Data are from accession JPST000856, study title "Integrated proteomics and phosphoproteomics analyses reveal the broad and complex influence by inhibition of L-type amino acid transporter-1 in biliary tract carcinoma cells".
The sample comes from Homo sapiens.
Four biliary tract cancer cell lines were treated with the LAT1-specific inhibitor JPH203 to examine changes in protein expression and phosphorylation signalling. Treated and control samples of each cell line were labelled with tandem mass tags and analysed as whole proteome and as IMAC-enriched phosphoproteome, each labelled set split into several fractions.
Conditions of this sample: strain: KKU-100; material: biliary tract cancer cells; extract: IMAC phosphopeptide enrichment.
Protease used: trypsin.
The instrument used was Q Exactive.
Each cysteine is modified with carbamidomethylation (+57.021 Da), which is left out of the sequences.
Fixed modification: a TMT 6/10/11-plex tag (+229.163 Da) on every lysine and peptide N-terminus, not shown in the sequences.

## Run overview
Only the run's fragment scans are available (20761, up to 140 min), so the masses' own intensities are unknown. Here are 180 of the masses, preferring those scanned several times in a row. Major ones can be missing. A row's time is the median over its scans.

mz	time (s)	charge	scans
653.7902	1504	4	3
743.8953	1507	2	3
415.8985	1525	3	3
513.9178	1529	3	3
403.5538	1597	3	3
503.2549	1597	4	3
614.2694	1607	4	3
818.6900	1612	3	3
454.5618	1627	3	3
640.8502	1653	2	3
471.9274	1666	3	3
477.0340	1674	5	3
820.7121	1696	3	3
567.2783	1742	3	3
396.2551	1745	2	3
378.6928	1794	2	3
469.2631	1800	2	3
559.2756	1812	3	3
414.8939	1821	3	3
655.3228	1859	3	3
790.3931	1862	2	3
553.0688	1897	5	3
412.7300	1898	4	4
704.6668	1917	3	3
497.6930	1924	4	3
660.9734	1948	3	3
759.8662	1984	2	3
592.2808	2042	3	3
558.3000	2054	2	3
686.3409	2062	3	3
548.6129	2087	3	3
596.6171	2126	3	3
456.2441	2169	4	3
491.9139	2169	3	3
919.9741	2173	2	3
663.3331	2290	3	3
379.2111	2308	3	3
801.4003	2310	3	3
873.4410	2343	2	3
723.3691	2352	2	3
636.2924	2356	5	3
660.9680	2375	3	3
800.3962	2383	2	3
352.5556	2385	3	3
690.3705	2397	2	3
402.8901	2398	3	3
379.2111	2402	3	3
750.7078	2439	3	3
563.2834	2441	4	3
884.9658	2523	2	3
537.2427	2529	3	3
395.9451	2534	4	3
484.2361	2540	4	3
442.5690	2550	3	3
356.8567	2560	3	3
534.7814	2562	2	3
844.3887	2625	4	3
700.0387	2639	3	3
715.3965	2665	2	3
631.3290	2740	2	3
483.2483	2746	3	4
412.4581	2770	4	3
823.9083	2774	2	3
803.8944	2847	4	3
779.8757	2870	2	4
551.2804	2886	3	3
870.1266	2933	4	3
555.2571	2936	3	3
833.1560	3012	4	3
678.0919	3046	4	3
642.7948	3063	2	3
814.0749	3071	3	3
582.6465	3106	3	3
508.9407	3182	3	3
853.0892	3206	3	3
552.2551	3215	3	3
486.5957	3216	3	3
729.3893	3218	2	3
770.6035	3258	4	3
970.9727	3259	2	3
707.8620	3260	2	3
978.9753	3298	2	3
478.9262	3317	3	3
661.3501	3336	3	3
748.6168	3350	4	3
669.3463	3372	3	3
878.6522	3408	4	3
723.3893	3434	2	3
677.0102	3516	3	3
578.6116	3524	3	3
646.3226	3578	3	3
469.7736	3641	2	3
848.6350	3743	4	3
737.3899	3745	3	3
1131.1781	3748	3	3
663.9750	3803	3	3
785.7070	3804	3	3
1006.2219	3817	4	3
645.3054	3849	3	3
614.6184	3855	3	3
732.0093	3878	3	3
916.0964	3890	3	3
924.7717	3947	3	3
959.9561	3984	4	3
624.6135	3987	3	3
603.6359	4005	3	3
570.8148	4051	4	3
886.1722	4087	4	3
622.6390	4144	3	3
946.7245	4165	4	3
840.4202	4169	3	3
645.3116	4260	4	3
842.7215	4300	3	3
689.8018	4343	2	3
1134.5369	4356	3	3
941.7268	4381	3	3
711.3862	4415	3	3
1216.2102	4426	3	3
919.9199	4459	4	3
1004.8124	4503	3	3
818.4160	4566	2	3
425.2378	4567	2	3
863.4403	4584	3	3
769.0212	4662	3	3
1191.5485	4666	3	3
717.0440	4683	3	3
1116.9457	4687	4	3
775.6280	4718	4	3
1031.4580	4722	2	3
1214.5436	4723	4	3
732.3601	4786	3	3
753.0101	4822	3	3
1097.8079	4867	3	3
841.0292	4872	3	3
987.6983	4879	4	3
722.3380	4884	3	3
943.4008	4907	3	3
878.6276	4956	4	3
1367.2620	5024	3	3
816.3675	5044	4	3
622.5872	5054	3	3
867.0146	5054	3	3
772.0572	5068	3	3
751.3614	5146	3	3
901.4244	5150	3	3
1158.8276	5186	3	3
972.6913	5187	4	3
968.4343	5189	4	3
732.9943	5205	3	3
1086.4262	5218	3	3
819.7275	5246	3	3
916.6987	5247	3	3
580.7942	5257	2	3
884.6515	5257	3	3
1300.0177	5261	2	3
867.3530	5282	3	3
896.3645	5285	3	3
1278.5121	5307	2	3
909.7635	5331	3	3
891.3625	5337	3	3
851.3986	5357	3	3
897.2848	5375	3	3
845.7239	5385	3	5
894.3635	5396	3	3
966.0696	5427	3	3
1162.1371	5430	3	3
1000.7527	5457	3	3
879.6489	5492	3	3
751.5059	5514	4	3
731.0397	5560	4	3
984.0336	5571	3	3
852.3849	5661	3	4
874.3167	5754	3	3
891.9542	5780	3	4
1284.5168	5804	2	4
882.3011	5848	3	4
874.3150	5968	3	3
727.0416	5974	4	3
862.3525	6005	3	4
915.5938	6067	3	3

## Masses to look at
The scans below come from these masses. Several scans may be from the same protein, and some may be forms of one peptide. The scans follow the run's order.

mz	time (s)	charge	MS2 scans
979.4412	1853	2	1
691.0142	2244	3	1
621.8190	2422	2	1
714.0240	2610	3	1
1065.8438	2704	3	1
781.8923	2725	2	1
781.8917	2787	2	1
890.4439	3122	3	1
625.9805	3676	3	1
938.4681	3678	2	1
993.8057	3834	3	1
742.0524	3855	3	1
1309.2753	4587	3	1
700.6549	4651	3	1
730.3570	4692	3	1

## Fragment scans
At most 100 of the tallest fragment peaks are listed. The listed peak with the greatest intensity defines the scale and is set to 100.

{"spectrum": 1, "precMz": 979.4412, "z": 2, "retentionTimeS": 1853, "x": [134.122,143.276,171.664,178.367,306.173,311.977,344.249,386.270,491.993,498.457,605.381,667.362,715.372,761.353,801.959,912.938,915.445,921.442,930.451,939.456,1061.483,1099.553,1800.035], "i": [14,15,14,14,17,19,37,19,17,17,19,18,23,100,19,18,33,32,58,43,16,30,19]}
Peak identities:
| m/z | ion |
|---|---|
| 761.353 | y9 |
| 930.451 | parent-H3PO4++ |
| 1099.553 | b9-H3PO4 |
| 715.372 | b4-NH3 |
| 386.270 | b1 |
Matches:
- RSVCPGGSS[Phospho]PGSSSGGGR (uncertain)
From: Ankyrin repeat domain-containing protein SOWAHC (SOWAHC, Q53LP3), if the peptide is right

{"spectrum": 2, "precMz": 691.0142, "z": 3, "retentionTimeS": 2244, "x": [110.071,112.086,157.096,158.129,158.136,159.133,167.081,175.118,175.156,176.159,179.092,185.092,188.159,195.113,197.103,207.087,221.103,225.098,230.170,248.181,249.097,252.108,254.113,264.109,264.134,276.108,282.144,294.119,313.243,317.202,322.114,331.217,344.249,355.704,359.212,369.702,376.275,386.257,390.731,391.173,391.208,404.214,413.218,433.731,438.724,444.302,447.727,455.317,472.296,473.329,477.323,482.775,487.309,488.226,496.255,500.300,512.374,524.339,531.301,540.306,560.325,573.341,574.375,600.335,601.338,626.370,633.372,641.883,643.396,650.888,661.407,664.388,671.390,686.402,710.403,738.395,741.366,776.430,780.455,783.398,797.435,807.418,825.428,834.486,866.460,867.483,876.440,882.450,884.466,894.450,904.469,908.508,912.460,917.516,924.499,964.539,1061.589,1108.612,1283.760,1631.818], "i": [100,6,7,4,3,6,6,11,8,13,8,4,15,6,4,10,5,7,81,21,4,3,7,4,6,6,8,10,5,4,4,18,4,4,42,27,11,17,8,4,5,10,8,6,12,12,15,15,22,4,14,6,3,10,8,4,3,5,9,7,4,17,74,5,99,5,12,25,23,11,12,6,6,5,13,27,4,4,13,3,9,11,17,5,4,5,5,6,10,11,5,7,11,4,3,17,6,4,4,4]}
Peak identities:
| m/z | ion |
|---|---|
| 110.071 | immonium H |
| 601.338 | b3 |
| 230.170 | tag ion |
| 574.375 | y3 |
| 359.212 | b1 |
| 738.395 | b4 |
| 369.702 | b4++ |
| 643.396 | y4-H3PO4 |
| 472.296 | b2 |
| 331.217 | a1 |
| 573.341 | a3 |
| 964.539 | y7-H3PO4 |
| 825.428 | b5 |
| 447.727 | b6-H2O++ |
| 455.317 | int PK |
| 477.323 | y2 |
| 710.403 | a4 |
| 780.455 | y5-H3PO4 |
| 444.302 | a2 |
| 912.460 | b6 |
| 807.418 | b5-H2O |
| 894.450 | b6-H2O |
| 207.087 | int HS-H2O |
| 404.214 | b5-H2O++ |
| 884.466 | a6 |
| 797.435 | a5 |
| 531.301 | y8-H3PO4++ |
| 496.255 | b7-H2O++ |
| 282.144 | int SPP |
| 390.731 | y5-H3PO4++ |
| 413.218 | b5++ |
| 225.098 | int HS |
| 157.096 | int SP-CO |
| 264.134 | int SPP-H2O |
| 1061.589 | y8-H3PO4 |
| 482.775 | y7-H3PO4++ |
| 195.113 | int PP |
| 167.081 | int SP-H2O |
| 867.483 | y6-H3PO4 |
| 197.103 | int HS-CO |
| 741.366 | y4 |
| 185.092 | int SP |
Matches:
- EIEHSSPPSHS[Phospho]PKT (probable)
From: Lysosomal cholesterol signaling protein (GPR155, Q7Z3F1)

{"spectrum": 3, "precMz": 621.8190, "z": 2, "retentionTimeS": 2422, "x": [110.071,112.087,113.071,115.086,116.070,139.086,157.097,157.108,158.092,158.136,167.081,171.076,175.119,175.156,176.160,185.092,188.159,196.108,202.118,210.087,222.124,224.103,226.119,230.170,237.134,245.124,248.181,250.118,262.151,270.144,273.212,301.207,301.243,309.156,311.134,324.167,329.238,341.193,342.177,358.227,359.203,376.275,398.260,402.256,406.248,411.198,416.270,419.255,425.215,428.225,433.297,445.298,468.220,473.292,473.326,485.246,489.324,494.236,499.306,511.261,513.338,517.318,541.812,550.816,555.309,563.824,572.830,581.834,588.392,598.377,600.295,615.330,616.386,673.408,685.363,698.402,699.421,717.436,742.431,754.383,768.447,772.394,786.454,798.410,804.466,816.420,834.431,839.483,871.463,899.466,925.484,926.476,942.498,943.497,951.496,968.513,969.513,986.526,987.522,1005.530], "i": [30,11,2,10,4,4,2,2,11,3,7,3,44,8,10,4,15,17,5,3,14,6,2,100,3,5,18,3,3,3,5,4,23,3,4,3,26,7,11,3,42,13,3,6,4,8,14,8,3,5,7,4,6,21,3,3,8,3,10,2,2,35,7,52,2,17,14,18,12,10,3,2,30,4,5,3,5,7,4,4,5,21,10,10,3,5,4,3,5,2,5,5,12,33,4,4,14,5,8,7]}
Peak identities:
| m/z | ion |
|---|---|
| 230.170 | tag ion |
| 175.119 | y1 |
| 359.203 | y3 |
| 517.318 | b3 |
| 616.386 | b4 |
| 329.238 | b1 |
| 301.243 | a1 |
| 572.830 | parent-H3PO4++ |
| 416.270 | b2 |
| 588.392 | a4 |
| 158.092 | y1-NH3 |
| 112.087 | immonium R-NH3 |
| 342.177 | y3-NH3 |
| 786.454 | b6-H3PO4 |
| 499.306 | b3-H2O |
| 598.377 | b4-H2O |
| 489.324 | a3 |
| 341.193 | y3-H2O |
| 717.436 | b5 |
| 699.421 | b5-H2O |
| 816.420 | y8-H3PO4 |
| 428.225 | y4-H3PO4 |
| 245.124 | y2-NH3 |
| 262.151 | y2 |
| 398.260 | b2-H2O |
| 157.108 | y1-H2O |
Matches:
- VSTVTS[Phospho]PSR (secure)
From: Protein ELYS (AHCTF1, Q8WYP5)

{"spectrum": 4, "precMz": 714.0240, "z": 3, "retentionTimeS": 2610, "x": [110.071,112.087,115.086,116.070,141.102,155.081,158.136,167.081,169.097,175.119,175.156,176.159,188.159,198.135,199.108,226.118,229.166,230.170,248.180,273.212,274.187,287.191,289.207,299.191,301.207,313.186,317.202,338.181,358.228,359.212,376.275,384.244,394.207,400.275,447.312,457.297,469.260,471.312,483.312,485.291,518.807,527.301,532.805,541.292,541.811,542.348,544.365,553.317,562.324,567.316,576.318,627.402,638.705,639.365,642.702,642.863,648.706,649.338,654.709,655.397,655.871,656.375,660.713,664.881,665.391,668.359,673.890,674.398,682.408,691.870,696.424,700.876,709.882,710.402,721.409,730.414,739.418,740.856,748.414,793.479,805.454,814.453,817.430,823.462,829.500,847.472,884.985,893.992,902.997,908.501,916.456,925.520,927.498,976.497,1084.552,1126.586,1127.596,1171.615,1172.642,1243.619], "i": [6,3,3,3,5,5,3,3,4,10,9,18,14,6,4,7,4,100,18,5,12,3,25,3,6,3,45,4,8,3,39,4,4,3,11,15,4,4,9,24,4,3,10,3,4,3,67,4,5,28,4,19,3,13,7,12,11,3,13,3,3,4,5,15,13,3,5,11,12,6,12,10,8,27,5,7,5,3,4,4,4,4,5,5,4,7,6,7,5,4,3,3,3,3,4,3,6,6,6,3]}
Peak identities:
| m/z | ion |
|---|---|
| 230.170 | tag ion |
| 544.365 | y3 |
| 317.202 | b1 |
| 376.275 | y1 |
| 567.316 | b10-H3PO4++ |
| 710.402 | b6 |
| 289.207 | a1 |
| 485.291 | b3 |
| 627.402 | y4-H3PO4 |
| 457.297 | a3 |
| 639.365 | b5 |
| 682.408 | a6 |
| 447.312 | y2 |
| 532.805 | b9++ |
| 226.118 | int APG |
| 394.207 | int PAPGA |
| 908.501 | b8 |
| 112.087 | immonium R-NH3 |
Matches:
- SPAPGAPTRS[Phospho]PST[Phospho]PAK (probable)
- SPAPGAPTRSPS[Phospho]T[Phospho]PAK (outside chance)
From: Myb-binding protein 1A (MYBBP1A, Q9BQG0)

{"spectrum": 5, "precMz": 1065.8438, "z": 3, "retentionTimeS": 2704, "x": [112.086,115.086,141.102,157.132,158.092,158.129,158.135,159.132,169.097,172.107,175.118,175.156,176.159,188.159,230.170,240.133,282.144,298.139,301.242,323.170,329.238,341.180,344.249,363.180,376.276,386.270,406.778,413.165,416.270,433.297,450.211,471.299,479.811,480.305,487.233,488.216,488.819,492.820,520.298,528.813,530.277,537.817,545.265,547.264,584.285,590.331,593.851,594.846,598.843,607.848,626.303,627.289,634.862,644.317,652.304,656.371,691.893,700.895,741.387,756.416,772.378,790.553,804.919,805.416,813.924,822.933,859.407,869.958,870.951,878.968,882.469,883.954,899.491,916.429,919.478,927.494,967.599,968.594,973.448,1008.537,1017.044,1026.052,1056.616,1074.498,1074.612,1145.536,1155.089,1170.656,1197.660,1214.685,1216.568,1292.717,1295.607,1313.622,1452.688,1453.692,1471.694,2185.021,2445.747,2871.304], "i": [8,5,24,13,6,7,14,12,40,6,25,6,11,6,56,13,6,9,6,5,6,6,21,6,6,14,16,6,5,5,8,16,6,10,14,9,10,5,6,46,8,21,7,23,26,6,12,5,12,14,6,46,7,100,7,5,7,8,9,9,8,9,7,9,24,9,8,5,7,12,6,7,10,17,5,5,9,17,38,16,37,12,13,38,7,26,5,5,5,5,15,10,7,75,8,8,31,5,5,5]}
Peak identities:
| m/z | ion |
|---|---|
| 644.317 | y6 |
| 1313.622 | y14 |
| 230.170 | tag ion |
| 528.813 | b5-H3PO4++ |
| 627.289 | y6-NH3 |
| 169.097 | int PA |
| 973.448 | y10 |
| 1074.498 | y11 |
| 1471.694 | y16 |
| 1145.536 | y12 |
| 175.118 | y1 |
| 813.924 | b11-H3PO4++ |
| 141.102 | int PA-CO |
| 547.264 | y5 |
| 916.429 | y9 |
| 406.778 | b3-H3PO4++ |
| 471.299 | b4-H3PO4++ |
| 1216.568 | y13 |
| 607.848 | b7-H3PO4++ |
| 386.270 | b1 |
| 487.233 | y10++ |
| 240.133 | int PAA |
| 1056.616 | b5-H3PO4 |
| 756.416 | b10-H3PO4++ |
| 298.139 | int PAE |
| 112.086 | immonium R-NH3 |
| 1453.692 | y16-H2O |
| 772.378 | y7 |
| 859.407 | y8 |
| 450.211 | y4 |
| 691.893 | b9-H3PO4++ |
| 1295.607 | y14-H2O |
| 363.180 | y3 |
| 626.303 | y6-H2O |
| 413.165 | int PAED |
| 158.092 | y1-NH3 |
| 341.180 | int TPAA |
| 282.144 | int PPS |
| 1214.685 | b7-H3PO4 |
| 323.170 | int QPP |
| 656.371 | b8-H3PO4++ |
Matches:
- RKS[Phospho]EDGTPAEDGTPAATGGSQPPSMGR (probable)
- RKSEDGT[Phospho]PAEDGTPAATGGSQPPSMGR (outside chance)
From: Myb-binding protein 1A (MYBBP1A, Q9BQG0)

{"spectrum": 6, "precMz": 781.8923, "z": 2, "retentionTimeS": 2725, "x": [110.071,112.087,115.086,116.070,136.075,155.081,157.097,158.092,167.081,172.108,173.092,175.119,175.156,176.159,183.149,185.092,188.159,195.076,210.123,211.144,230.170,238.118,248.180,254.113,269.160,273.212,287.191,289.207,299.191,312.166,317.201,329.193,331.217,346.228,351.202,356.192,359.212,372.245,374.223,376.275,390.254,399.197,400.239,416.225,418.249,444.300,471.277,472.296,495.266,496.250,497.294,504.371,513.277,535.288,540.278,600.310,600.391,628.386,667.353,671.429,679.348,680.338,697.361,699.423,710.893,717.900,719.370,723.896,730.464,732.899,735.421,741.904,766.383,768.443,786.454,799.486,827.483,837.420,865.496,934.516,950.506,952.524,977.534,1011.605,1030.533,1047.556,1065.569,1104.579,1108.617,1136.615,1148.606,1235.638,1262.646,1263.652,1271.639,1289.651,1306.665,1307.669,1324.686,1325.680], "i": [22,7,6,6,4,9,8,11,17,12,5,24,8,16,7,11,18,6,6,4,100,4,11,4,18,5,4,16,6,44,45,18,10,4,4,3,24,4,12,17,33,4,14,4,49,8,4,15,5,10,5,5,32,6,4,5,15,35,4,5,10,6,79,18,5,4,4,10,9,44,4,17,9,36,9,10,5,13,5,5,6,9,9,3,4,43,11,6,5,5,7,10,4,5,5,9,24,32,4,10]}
Peak identities:
| m/z | ion |
|---|---|
| 230.170 | tag ion |
| 697.361 | y7 |
| 418.249 | b2 |
| 317.201 | b1 |
| 312.166 | y3-NH3 |
| 732.899 | parent-H3PO4++ |
| 1047.556 | y11-H3PO4 |
| 768.443 | b6-H3PO4 |
| 628.386 | b4 |
| 390.254 | a2 |
| 513.277 | y5 |
| 175.119 | y1 |
| 329.193 | y3 |
| 699.423 | b5 |
| 167.081 | int PS-H2O |
| 289.207 | a1 |
| 600.391 | a4 |
| 400.239 | b2-H2O |
| 837.420 | y9-H3PO4 |
| 158.092 | y1-NH3 |
| 185.092 | int PS |
| 496.250 | y5-NH3 |
| 679.348 | y7-H2O |
| 952.524 | b8-H3PO4 |
| 155.081 | int PG |
| 766.383 | y8-H3PO4 |
| 157.097 | int PS-CO |
| 1148.606 | y12-H3PO4 |
| 183.149 | int PL-CO |
| 112.087 | immonium R-NH3 |
| 950.506 | y10-H3PO4 |
| 680.338 | y7-NH3 |
| 1136.615 | b10-H3PO4 |
| 865.496 | b7-H3PO4 |
| 671.429 | a5 |
| 495.266 | y5-H2O |
| 497.294 | b3-H2O |
| 600.310 | y6 |
| 399.197 | y4-NH3 |
| 416.225 | y4 |
| 211.144 | int PL |
Matches:
- STPLAS[Phospho]PSPSPGR (secure)
From: Protein ELYS (AHCTF1, Q8WYP5)

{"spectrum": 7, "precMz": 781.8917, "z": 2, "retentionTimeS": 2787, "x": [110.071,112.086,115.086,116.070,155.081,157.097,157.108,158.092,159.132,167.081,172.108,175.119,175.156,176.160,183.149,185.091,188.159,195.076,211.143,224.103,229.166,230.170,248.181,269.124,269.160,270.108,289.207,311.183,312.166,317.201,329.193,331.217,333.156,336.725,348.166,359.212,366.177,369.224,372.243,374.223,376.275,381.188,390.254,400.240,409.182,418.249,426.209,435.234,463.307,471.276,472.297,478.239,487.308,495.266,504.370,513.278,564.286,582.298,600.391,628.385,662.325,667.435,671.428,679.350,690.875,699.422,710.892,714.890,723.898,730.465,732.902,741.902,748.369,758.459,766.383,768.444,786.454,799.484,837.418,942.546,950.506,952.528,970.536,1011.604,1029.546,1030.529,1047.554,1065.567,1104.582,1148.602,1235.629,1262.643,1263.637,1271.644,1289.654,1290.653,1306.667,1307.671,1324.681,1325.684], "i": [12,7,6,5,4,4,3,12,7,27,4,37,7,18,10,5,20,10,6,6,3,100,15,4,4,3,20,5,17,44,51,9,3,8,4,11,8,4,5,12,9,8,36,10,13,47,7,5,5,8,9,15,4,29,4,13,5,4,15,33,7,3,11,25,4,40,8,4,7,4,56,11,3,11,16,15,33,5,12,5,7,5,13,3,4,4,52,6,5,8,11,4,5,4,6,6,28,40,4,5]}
Same precursor as scan 6. A modification may sit on another residue here, which would move the fragments between the two sites. The peaks in common include that scan's b1, b2, b4, b5, y1 and y3.
Peak identities:
| m/z | ion |
|---|---|
| 230.170 | tag ion |
| 732.902 | parent-H3PO4++ |
| 1047.554 | y11-H3PO4 |
| 329.193 | y3 |
| 418.249 | b2 |
| 317.201 | b1 |
| 699.422 | b5 |
| 175.119 | y1 |
| 390.254 | a2 |
| 786.454 | b6 |
| 628.385 | b4 |
| 495.266 | y5-H3PO4 |
| 167.081 | int SP-H2O |
| 679.350 | y7-H3PO4 |
| 289.207 | a1 |
| 312.166 | y3-NH3 |
| 766.383 | y8-H3PO4 |
| 600.391 | a4 |
| 768.444 | b6-H2O |
| 970.536 | b8 |
| 837.418 | y9-H3PO4 |
| 158.092 | y1-NH3 |
| 671.428 | a5 |
| 758.459 | a6 |
| 400.240 | b2-H2O |
| 183.149 | int PL-CO |
| 1148.602 | y12-H3PO4 |
| 112.086 | immonium R-NH3 |
| 950.506 | y10-H3PO4 |
| 211.143 | int PL |
| 942.546 | a8 |
| 311.183 | y3-H2O |
| 952.528 | b8-H2O |
| 185.091 | int SP |
| 157.097 | int SP-CO |
| 155.081 | int PG |
| 582.298 | y6-H3PO4 |
| 487.308 | a3 |
| 157.108 | y1-H2O |
Matches:
- STPLASPSPS[Phospho]PGR (favoured)
- STPLASPS[Phospho]PSPGR (outside chance)
From: Protein ELYS (AHCTF1, Q8WYP5)

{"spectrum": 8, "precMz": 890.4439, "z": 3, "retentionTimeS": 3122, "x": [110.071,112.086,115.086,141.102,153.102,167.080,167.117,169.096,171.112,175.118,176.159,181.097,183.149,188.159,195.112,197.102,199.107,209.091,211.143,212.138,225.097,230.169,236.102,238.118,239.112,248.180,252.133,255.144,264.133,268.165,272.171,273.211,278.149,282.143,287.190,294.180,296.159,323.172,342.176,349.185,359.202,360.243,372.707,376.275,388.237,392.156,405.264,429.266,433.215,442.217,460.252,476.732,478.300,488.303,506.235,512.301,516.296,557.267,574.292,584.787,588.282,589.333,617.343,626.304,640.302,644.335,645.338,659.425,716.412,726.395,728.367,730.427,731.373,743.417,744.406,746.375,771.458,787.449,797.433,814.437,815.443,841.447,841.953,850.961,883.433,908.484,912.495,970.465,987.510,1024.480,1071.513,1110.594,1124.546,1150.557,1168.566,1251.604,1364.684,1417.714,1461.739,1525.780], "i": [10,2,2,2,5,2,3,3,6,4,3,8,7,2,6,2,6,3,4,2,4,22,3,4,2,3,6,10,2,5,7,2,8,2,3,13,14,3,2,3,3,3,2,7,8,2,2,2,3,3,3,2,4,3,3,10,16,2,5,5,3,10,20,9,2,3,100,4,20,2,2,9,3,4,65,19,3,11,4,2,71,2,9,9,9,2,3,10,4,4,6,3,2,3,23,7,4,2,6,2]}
Peak identities:
| m/z | ion |
|---|---|
| 645.338 | b4 |
| 815.443 | b6 |
| 744.406 | b5 |
| 1168.566 | y11 |
| 230.169 | tag ion |
| 617.343 | a4 |
| 716.412 | a5 |
| 746.375 | y7 |
| 516.296 | b3 |
| 296.159 | int PPT |
| 787.449 | a6 |
| 110.071 | immonium H |
| 970.465 | y9 |
| 255.144 | y2-NH3 |
| 883.433 | y8 |
| 626.304 | y12-H3PO4++ |
| 181.097 | int PT-H2O |
| 278.149 | int PPT-H2O |
| 388.237 | b2 |
| 272.171 | y2 |
| 183.149 | int PL-CO |
| 1251.604 | y12-H3PO4 |
| 1461.739 | y14-H3PO4 |
| 171.112 | int VA |
| 1071.513 | y10 |
| 195.112 | int PP |
| 199.107 | int PT |
| 574.292 | y5 |
| 584.787 | y11++ |
| 268.165 | int VAP |
| 797.433 | b6-H2O |
| 225.097 | int SH |
| 211.143 | int PL |
| 175.118 | y1 |
| 1364.684 | y13-H3PO4 |
| 912.495 | b7 |
| 1110.594 | b9 |
| 460.252 | y4 |
| 287.190 | b1 |
| 359.202 | y3 |
| 488.303 | a3 |
| 731.373 | y14-H3PO4++ |
| 433.215 | y8-H2O++ |
| 323.172 | y6++ |
| 360.243 | a2 |
| 169.096 | int AP |
| 1150.557 | y11-H2O |
| 167.117 | int PP-CO |
| 442.217 | y8++ |
| 141.102 | int AP-CO |
| 728.367 | y7-H2O |
| 557.267 | y5-NH3 |
| 392.156 | int PLT[Phospho] |
| 726.395 | b5-H2O |
| 476.732 | y9-H2O++ |
| 342.176 | y3-NH3 |
| 112.086 | immonium R-NH3 |
| 239.112 | int HT |
| 197.102 | int SH-CO |
Matches:
- GTQEVAPPTPLT[Phospho]PTSHTANTSPR (secure)
From: Casein kinase I isoform delta (CSNK1D, P48730)

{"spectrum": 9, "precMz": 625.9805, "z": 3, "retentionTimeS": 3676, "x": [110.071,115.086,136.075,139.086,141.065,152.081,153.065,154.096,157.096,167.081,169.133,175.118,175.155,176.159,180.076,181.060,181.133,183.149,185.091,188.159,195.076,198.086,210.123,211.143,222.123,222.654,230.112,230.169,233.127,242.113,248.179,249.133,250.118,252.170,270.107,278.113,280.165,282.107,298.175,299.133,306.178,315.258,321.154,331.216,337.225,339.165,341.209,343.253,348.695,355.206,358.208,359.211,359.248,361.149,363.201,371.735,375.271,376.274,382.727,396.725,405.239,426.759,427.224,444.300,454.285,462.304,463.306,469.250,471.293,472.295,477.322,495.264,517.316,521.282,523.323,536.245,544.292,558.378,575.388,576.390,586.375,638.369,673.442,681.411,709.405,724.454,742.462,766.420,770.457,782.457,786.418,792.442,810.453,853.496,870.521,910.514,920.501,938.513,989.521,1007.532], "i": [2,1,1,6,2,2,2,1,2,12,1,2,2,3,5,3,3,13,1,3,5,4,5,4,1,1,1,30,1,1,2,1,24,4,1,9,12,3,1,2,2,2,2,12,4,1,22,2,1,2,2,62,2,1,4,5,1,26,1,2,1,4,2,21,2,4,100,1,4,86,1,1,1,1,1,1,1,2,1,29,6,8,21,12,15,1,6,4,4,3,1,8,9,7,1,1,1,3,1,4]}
Peak identities:
| m/z | ion |
|---|---|
| 463.306 | y2 |
| 472.295 | b2 |
| 359.211 | b1 |
| 230.169 | tag ion |
| 576.390 | y3 |
| 376.274 | y1 |
| 444.300 | a2 |
| 673.442 | y4 |
| 709.405 | b5-H3PO4 |
| 183.149 | int IP-CO |
| 331.216 | a1 |
| 280.165 | int PIS-H2O |
| 810.453 | b6-H3PO4 |
| 638.369 | b4-H3PO4 |
| 742.462 | y5-H3PO4 |
| 371.735 | y5-H3PO4++ |
| 211.143 | int IP |
| 337.225 | y4++ |
| 938.513 | b7-H3PO4 |
| 558.378 | y3-H2O |
| 454.285 | b2-H2O |
| 359.248 | y1-NH3 |
| 298.175 | int PIS |
| 870.521 | y6-H3PO4 |
| 230.112 | int TQ |
Matches:
- EIPS[Phospho]ATQS[Phospho]PISK (probable)
From: Myb-binding protein 1A (MYBBP1A, Q9BQG0)

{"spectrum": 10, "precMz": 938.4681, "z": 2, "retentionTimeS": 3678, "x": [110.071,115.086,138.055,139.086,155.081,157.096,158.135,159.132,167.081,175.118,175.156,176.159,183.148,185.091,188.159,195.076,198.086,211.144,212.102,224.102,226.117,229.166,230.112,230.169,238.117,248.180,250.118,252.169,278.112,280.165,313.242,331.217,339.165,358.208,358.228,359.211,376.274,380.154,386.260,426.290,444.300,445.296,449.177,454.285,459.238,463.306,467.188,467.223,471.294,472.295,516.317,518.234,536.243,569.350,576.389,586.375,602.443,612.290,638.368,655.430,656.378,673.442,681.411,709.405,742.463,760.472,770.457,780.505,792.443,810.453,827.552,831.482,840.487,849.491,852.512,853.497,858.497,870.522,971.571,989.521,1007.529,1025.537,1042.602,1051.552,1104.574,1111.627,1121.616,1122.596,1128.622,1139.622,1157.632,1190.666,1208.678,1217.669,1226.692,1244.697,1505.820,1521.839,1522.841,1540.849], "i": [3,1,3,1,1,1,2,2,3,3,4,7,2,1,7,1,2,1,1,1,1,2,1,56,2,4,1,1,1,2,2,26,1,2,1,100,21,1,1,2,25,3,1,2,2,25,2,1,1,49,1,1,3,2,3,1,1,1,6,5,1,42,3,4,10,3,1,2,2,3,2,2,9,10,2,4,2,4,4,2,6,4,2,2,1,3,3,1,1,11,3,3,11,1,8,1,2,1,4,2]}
The same neutral mass as scan 9, in a different charge state and at about the same time. Shared peaks include that scan's b1, b2, y1, y2, y3 and y4.
Peak identities:
| m/z | ion |
|---|---|
| 359.211 | b1 |
| 230.169 | tag ion |
| 472.295 | b2 |
| 673.442 | y4 |
| 331.217 | a1 |
| 463.306 | y2 |
| 444.300 | a2 |
| 376.274 | y1 |
| 742.463 | y5-H3PO4 |
| 638.368 | b4-H3PO4 |
| 655.430 | y4-H2O |
| 709.405 | b5-H3PO4 |
| 971.571 | y7-H3PO4 |
| 870.522 | y6-H3PO4 |
| 810.453 | b6-H3PO4 |
| 576.389 | y3 |
| 445.296 | y2-H2O |
| 569.350 | b3 |
| 1042.602 | y8-H3PO4 |
| 183.148 | int IP-CO |
| 454.285 | b2-H2O |
| 212.102 | int TQ-H2O |
| 230.112 | int TQ |
| 211.144 | int IP |
| 449.177 | int IPS[Phospho]A |
Matches:
- EIPS[Phospho]ATQS[Phospho]PISK (probable)
- EIPSAT[Phospho]QS[Phospho]PISK (outside chance)
From: Myb-binding protein 1A (MYBBP1A, Q9BQG0)

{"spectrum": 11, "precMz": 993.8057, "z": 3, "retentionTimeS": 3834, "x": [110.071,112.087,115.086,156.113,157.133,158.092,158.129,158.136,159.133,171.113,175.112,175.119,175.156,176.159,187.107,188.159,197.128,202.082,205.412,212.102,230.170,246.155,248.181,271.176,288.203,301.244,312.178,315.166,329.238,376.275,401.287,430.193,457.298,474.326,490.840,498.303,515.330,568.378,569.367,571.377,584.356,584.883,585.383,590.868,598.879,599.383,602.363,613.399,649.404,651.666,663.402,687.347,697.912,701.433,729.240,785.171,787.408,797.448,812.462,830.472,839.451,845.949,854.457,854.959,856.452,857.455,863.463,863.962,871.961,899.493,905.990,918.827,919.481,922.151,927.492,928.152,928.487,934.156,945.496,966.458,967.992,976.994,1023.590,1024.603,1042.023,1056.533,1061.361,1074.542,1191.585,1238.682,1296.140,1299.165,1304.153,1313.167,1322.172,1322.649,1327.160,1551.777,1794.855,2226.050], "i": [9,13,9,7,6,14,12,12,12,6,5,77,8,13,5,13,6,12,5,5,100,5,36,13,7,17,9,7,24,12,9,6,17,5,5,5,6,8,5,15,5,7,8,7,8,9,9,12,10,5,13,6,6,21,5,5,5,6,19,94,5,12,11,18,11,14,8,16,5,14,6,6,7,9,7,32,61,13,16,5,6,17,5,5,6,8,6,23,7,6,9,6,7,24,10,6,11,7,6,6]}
Peak identities: -
Matches: unknown

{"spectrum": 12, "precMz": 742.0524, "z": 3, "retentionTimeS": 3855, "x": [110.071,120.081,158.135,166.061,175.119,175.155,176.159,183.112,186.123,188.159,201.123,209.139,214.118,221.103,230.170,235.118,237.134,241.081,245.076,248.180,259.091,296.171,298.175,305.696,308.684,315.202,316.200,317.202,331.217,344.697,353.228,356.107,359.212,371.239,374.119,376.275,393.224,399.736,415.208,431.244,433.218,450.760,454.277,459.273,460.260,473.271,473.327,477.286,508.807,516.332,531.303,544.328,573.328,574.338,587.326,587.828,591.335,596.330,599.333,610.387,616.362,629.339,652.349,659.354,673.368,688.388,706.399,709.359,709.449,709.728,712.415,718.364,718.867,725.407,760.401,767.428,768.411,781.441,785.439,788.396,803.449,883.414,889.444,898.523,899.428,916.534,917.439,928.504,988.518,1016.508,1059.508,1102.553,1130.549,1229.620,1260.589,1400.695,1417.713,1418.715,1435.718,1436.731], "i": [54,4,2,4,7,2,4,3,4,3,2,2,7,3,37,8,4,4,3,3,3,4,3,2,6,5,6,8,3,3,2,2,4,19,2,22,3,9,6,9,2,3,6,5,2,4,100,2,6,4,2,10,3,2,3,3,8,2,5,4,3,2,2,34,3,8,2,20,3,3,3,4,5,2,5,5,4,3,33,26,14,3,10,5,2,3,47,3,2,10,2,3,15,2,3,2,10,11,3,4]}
Peak identities:
| m/z | ion |
|---|---|
| 473.327 | y2 |
| 110.071 | immonium H |
| 230.170 | tag ion |
| 376.275 | y1 |
| 709.359 | b10-H3PO4++ |
| 371.239 | int TRI |
| 1418.715 | b10-H3PO4 13C |
| 1417.713 | b10-H3PO4 |
| 399.736 | b5-H3PO4++ |
| 308.684 | b3++ |
| 599.333 | b3-NH3 |
| 610.387 | y3 |
| 359.212 | b1 |
| 120.081 | immonium F |
| 473.271 | b6-H3PO4++ |
| 709.449 | y4 |
| 587.828 | b8-H3PO4++ 13C |
| 587.326 | b8-H3PO4++ |
| 616.362 | b3 |
| 331.217 | a1 |
| 712.415 | b4-NH3 |
| 374.119 | int EED |
| 353.228 | int TRI-H2O |
| 460.260 | b2 |
| 305.696 | y3++ |
| 356.107 | int EED-H2O |
Matches:
- ETRIS[Phospho]FVEEDVHPK (secure)
From: Protein ELYS (AHCTF1, Q8WYP5)

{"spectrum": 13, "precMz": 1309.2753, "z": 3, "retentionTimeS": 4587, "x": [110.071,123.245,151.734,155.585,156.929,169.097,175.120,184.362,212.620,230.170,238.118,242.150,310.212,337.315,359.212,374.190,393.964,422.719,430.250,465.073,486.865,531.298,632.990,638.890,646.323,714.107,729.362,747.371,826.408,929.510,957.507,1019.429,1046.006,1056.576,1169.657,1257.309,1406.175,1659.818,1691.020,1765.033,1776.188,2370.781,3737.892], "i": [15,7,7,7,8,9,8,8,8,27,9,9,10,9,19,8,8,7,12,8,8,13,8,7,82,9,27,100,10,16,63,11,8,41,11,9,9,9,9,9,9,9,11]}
Peak identities:
| m/z | ion |
|---|---|
| 747.371 | b5 |
| 646.323 | b4 |
| 957.507 | b7 |
| 1056.576 | b8 |
| 230.170 | tag ion |
| 729.362 | b5-H2O |
| 359.212 | b1 |
| 929.510 | a7 |
| 110.071 | immonium H |
| 531.298 | b3 |
| 430.250 | b2 |
| 1169.657 | b9 |
| 1019.429 | y9-H3PO4 |
| 310.212 | int PIV |
| 826.408 | b6-H2O |
| 242.150 | int IQ |
| 169.097 | int PA |
Matches:
- EATDTPIVIQPASATETTQLTADSHPS[Phospho]YHTDGFN picked at isotope +1 (uncertain)
- EATDTPIVIQPASATETTQLTADSHPSYHT[Phospho]DGFN picked at isotope +1 (outside chance)
From: DnaJ homolog subfamily C member 5 (DNAJC5, Q9H3Z4), if the peptide is right

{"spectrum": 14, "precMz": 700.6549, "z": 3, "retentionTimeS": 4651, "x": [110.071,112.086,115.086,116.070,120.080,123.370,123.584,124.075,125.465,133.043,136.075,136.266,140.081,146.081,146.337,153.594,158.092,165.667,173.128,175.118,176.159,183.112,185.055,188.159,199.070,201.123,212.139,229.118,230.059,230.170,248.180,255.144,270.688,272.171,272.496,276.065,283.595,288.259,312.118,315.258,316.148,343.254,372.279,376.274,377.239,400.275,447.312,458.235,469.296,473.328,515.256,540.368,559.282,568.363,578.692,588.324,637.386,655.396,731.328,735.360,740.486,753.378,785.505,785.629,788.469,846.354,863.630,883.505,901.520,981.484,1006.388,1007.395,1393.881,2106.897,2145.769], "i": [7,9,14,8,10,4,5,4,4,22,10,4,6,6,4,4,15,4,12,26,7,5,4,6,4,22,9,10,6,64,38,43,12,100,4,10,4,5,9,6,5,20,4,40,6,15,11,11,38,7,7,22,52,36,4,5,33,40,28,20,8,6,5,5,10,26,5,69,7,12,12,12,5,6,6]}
Peak identities:
| m/z | ion |
|---|---|
| 272.171 | y2 |
| 883.505 | b7-H3PO4 |
| 230.170 | tag ion |
| 559.282 | y5 |
| 255.144 | y2-NH3 |
| 655.396 | b5-H3PO4 |
| 469.296 | b3-H3PO4 |
| 568.363 | b4-H3PO4 |
| 731.328 | y7 |
| 846.354 | y8 |
| 175.118 | y1 |
| 201.123 | int SL |
| 133.043 | immonium C(cam) |
| 735.360 | b5-H2O |
| 343.254 | b1 |
| 400.275 | b2 |
| 158.092 | y1-NH3 |
| 1007.395 | y9 13C |
| 981.484 | b7 |
| 1006.388 | y9 |
| 173.128 | int SL-CO |
| 458.235 | y4 |
| 276.065 | int CD |
| 229.118 | int LD |
| 112.086 | immonium R-NH3 |
| 315.258 | a1 |
| 753.378 | b5 |
| 183.112 | int SL-H2O |
| 316.148 | int SLD |
| 372.279 | a2 |
Matches:
- LGS[Phospho]VSLDLCDGDTGEPR (secure)
From: eEF1A lysine and N-terminal methyltransferase (METTL13, Q8N6R0)

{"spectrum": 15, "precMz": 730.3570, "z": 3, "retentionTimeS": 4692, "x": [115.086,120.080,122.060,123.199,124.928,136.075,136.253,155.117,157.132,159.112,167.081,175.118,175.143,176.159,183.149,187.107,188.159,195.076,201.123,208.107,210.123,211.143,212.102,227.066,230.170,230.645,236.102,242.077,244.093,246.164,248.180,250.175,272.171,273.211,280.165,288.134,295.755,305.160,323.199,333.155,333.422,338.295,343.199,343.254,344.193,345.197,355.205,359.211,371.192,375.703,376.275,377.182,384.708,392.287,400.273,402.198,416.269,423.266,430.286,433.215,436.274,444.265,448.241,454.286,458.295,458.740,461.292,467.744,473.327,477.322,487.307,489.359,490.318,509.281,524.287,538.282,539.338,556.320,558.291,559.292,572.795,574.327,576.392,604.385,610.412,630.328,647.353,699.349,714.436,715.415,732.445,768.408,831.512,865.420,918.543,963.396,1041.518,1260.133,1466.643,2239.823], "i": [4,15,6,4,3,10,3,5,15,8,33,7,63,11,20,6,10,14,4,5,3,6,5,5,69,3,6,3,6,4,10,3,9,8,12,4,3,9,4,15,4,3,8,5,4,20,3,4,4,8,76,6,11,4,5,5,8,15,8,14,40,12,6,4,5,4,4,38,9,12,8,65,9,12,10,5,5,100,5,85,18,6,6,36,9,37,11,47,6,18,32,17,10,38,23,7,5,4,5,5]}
Peak identities:
| m/z | ion |
|---|---|
| 559.292 | b3 |
| 376.275 | y1 |
| 230.170 | tag ion |
| 489.359 | y2 |
| 699.349 | b5-H3PO4 |
| 630.328 | b4 |
| 604.385 | y3 |
| 732.445 | y4 |
| 918.543 | y6 |
| 345.197 | b1 |
| 715.415 | y4-NH3 |
| 444.265 | b2 |
| 831.512 | y5 |
| 963.396 | b7-H3PO4 |
| 714.436 | y4-H2O |
Matches:
- DVDAS[Phospho]PS[Phospho]PLSVQDLK (secure)
From: SURP and G-patch domain-containing protein 1 (SUGP1, Q8IWZ8)

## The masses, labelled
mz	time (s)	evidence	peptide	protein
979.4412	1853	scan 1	RSVCPGGSS[Phospho]PGSSSGGGR (uncertain)	SOWAHC, if the peptide is right
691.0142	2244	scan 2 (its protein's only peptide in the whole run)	EIEHSSPPSHS[Phospho]PKT	GPR155 (rests on one peptide)
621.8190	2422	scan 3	VSTVTS[Phospho]PSR	AHCTF1
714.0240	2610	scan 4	SPAPGAPTRS[Phospho]PST[Phospho]PAK (site uncertain)	MYBBP1A
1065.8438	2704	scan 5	RKS[Phospho]EDGTPAEDGTPAATGGSQPPSMGR (site uncertain)	MYBBP1A
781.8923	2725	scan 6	STPLAS[Phospho]PSPSPGR	AHCTF1
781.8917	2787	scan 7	STPLASPSPS[Phospho]PGR (site uncertain)	AHCTF1
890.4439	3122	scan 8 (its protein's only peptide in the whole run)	GTQEVAPPTPLT[Phospho]PTSHTANTSPR	CSNK1D (rests on one peptide)
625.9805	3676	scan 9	EIPS[Phospho]ATQS[Phospho]PISK	MYBBP1A
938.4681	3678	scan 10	EIPS[Phospho]ATQS[Phospho]PISK (site uncertain)	MYBBP1A
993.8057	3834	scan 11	unassigned	-
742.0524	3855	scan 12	ETRIS[Phospho]FVEEDVHPK	AHCTF1
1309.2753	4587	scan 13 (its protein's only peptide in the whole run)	EATDTPIVIQPASATETTQLTADSHPS[Phospho]YHTDGFN picked at isotope +1 (only a guess)	DNAJC5, if the peptide is right (rests on one peptide)
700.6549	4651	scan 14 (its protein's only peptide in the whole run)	LGS[Phospho]VSLDLCDGDTGEPR	METTL13 (rests on one peptide)
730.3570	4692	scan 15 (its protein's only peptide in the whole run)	DVDAS[Phospho]PS[Phospho]PLSVQDLK	SUGP1 (rests on one peptide)

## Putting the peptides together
- Scans 3, 6, 7 and 12: 3 peptides of Protein ELYS (AHCTF1, Q8WYP5). These scans cover residues 1209-1221, 1228-1241 and 1893-1901 of its 2266 residues.
- Scans 4, 5, 9 and 10: 3 peptides of Myb-binding protein 1A (MYBBP1A, Q9BQG0). These scans cover residues 1156-1167, 1184-1210 and 1232-1247 of its 1328 residues.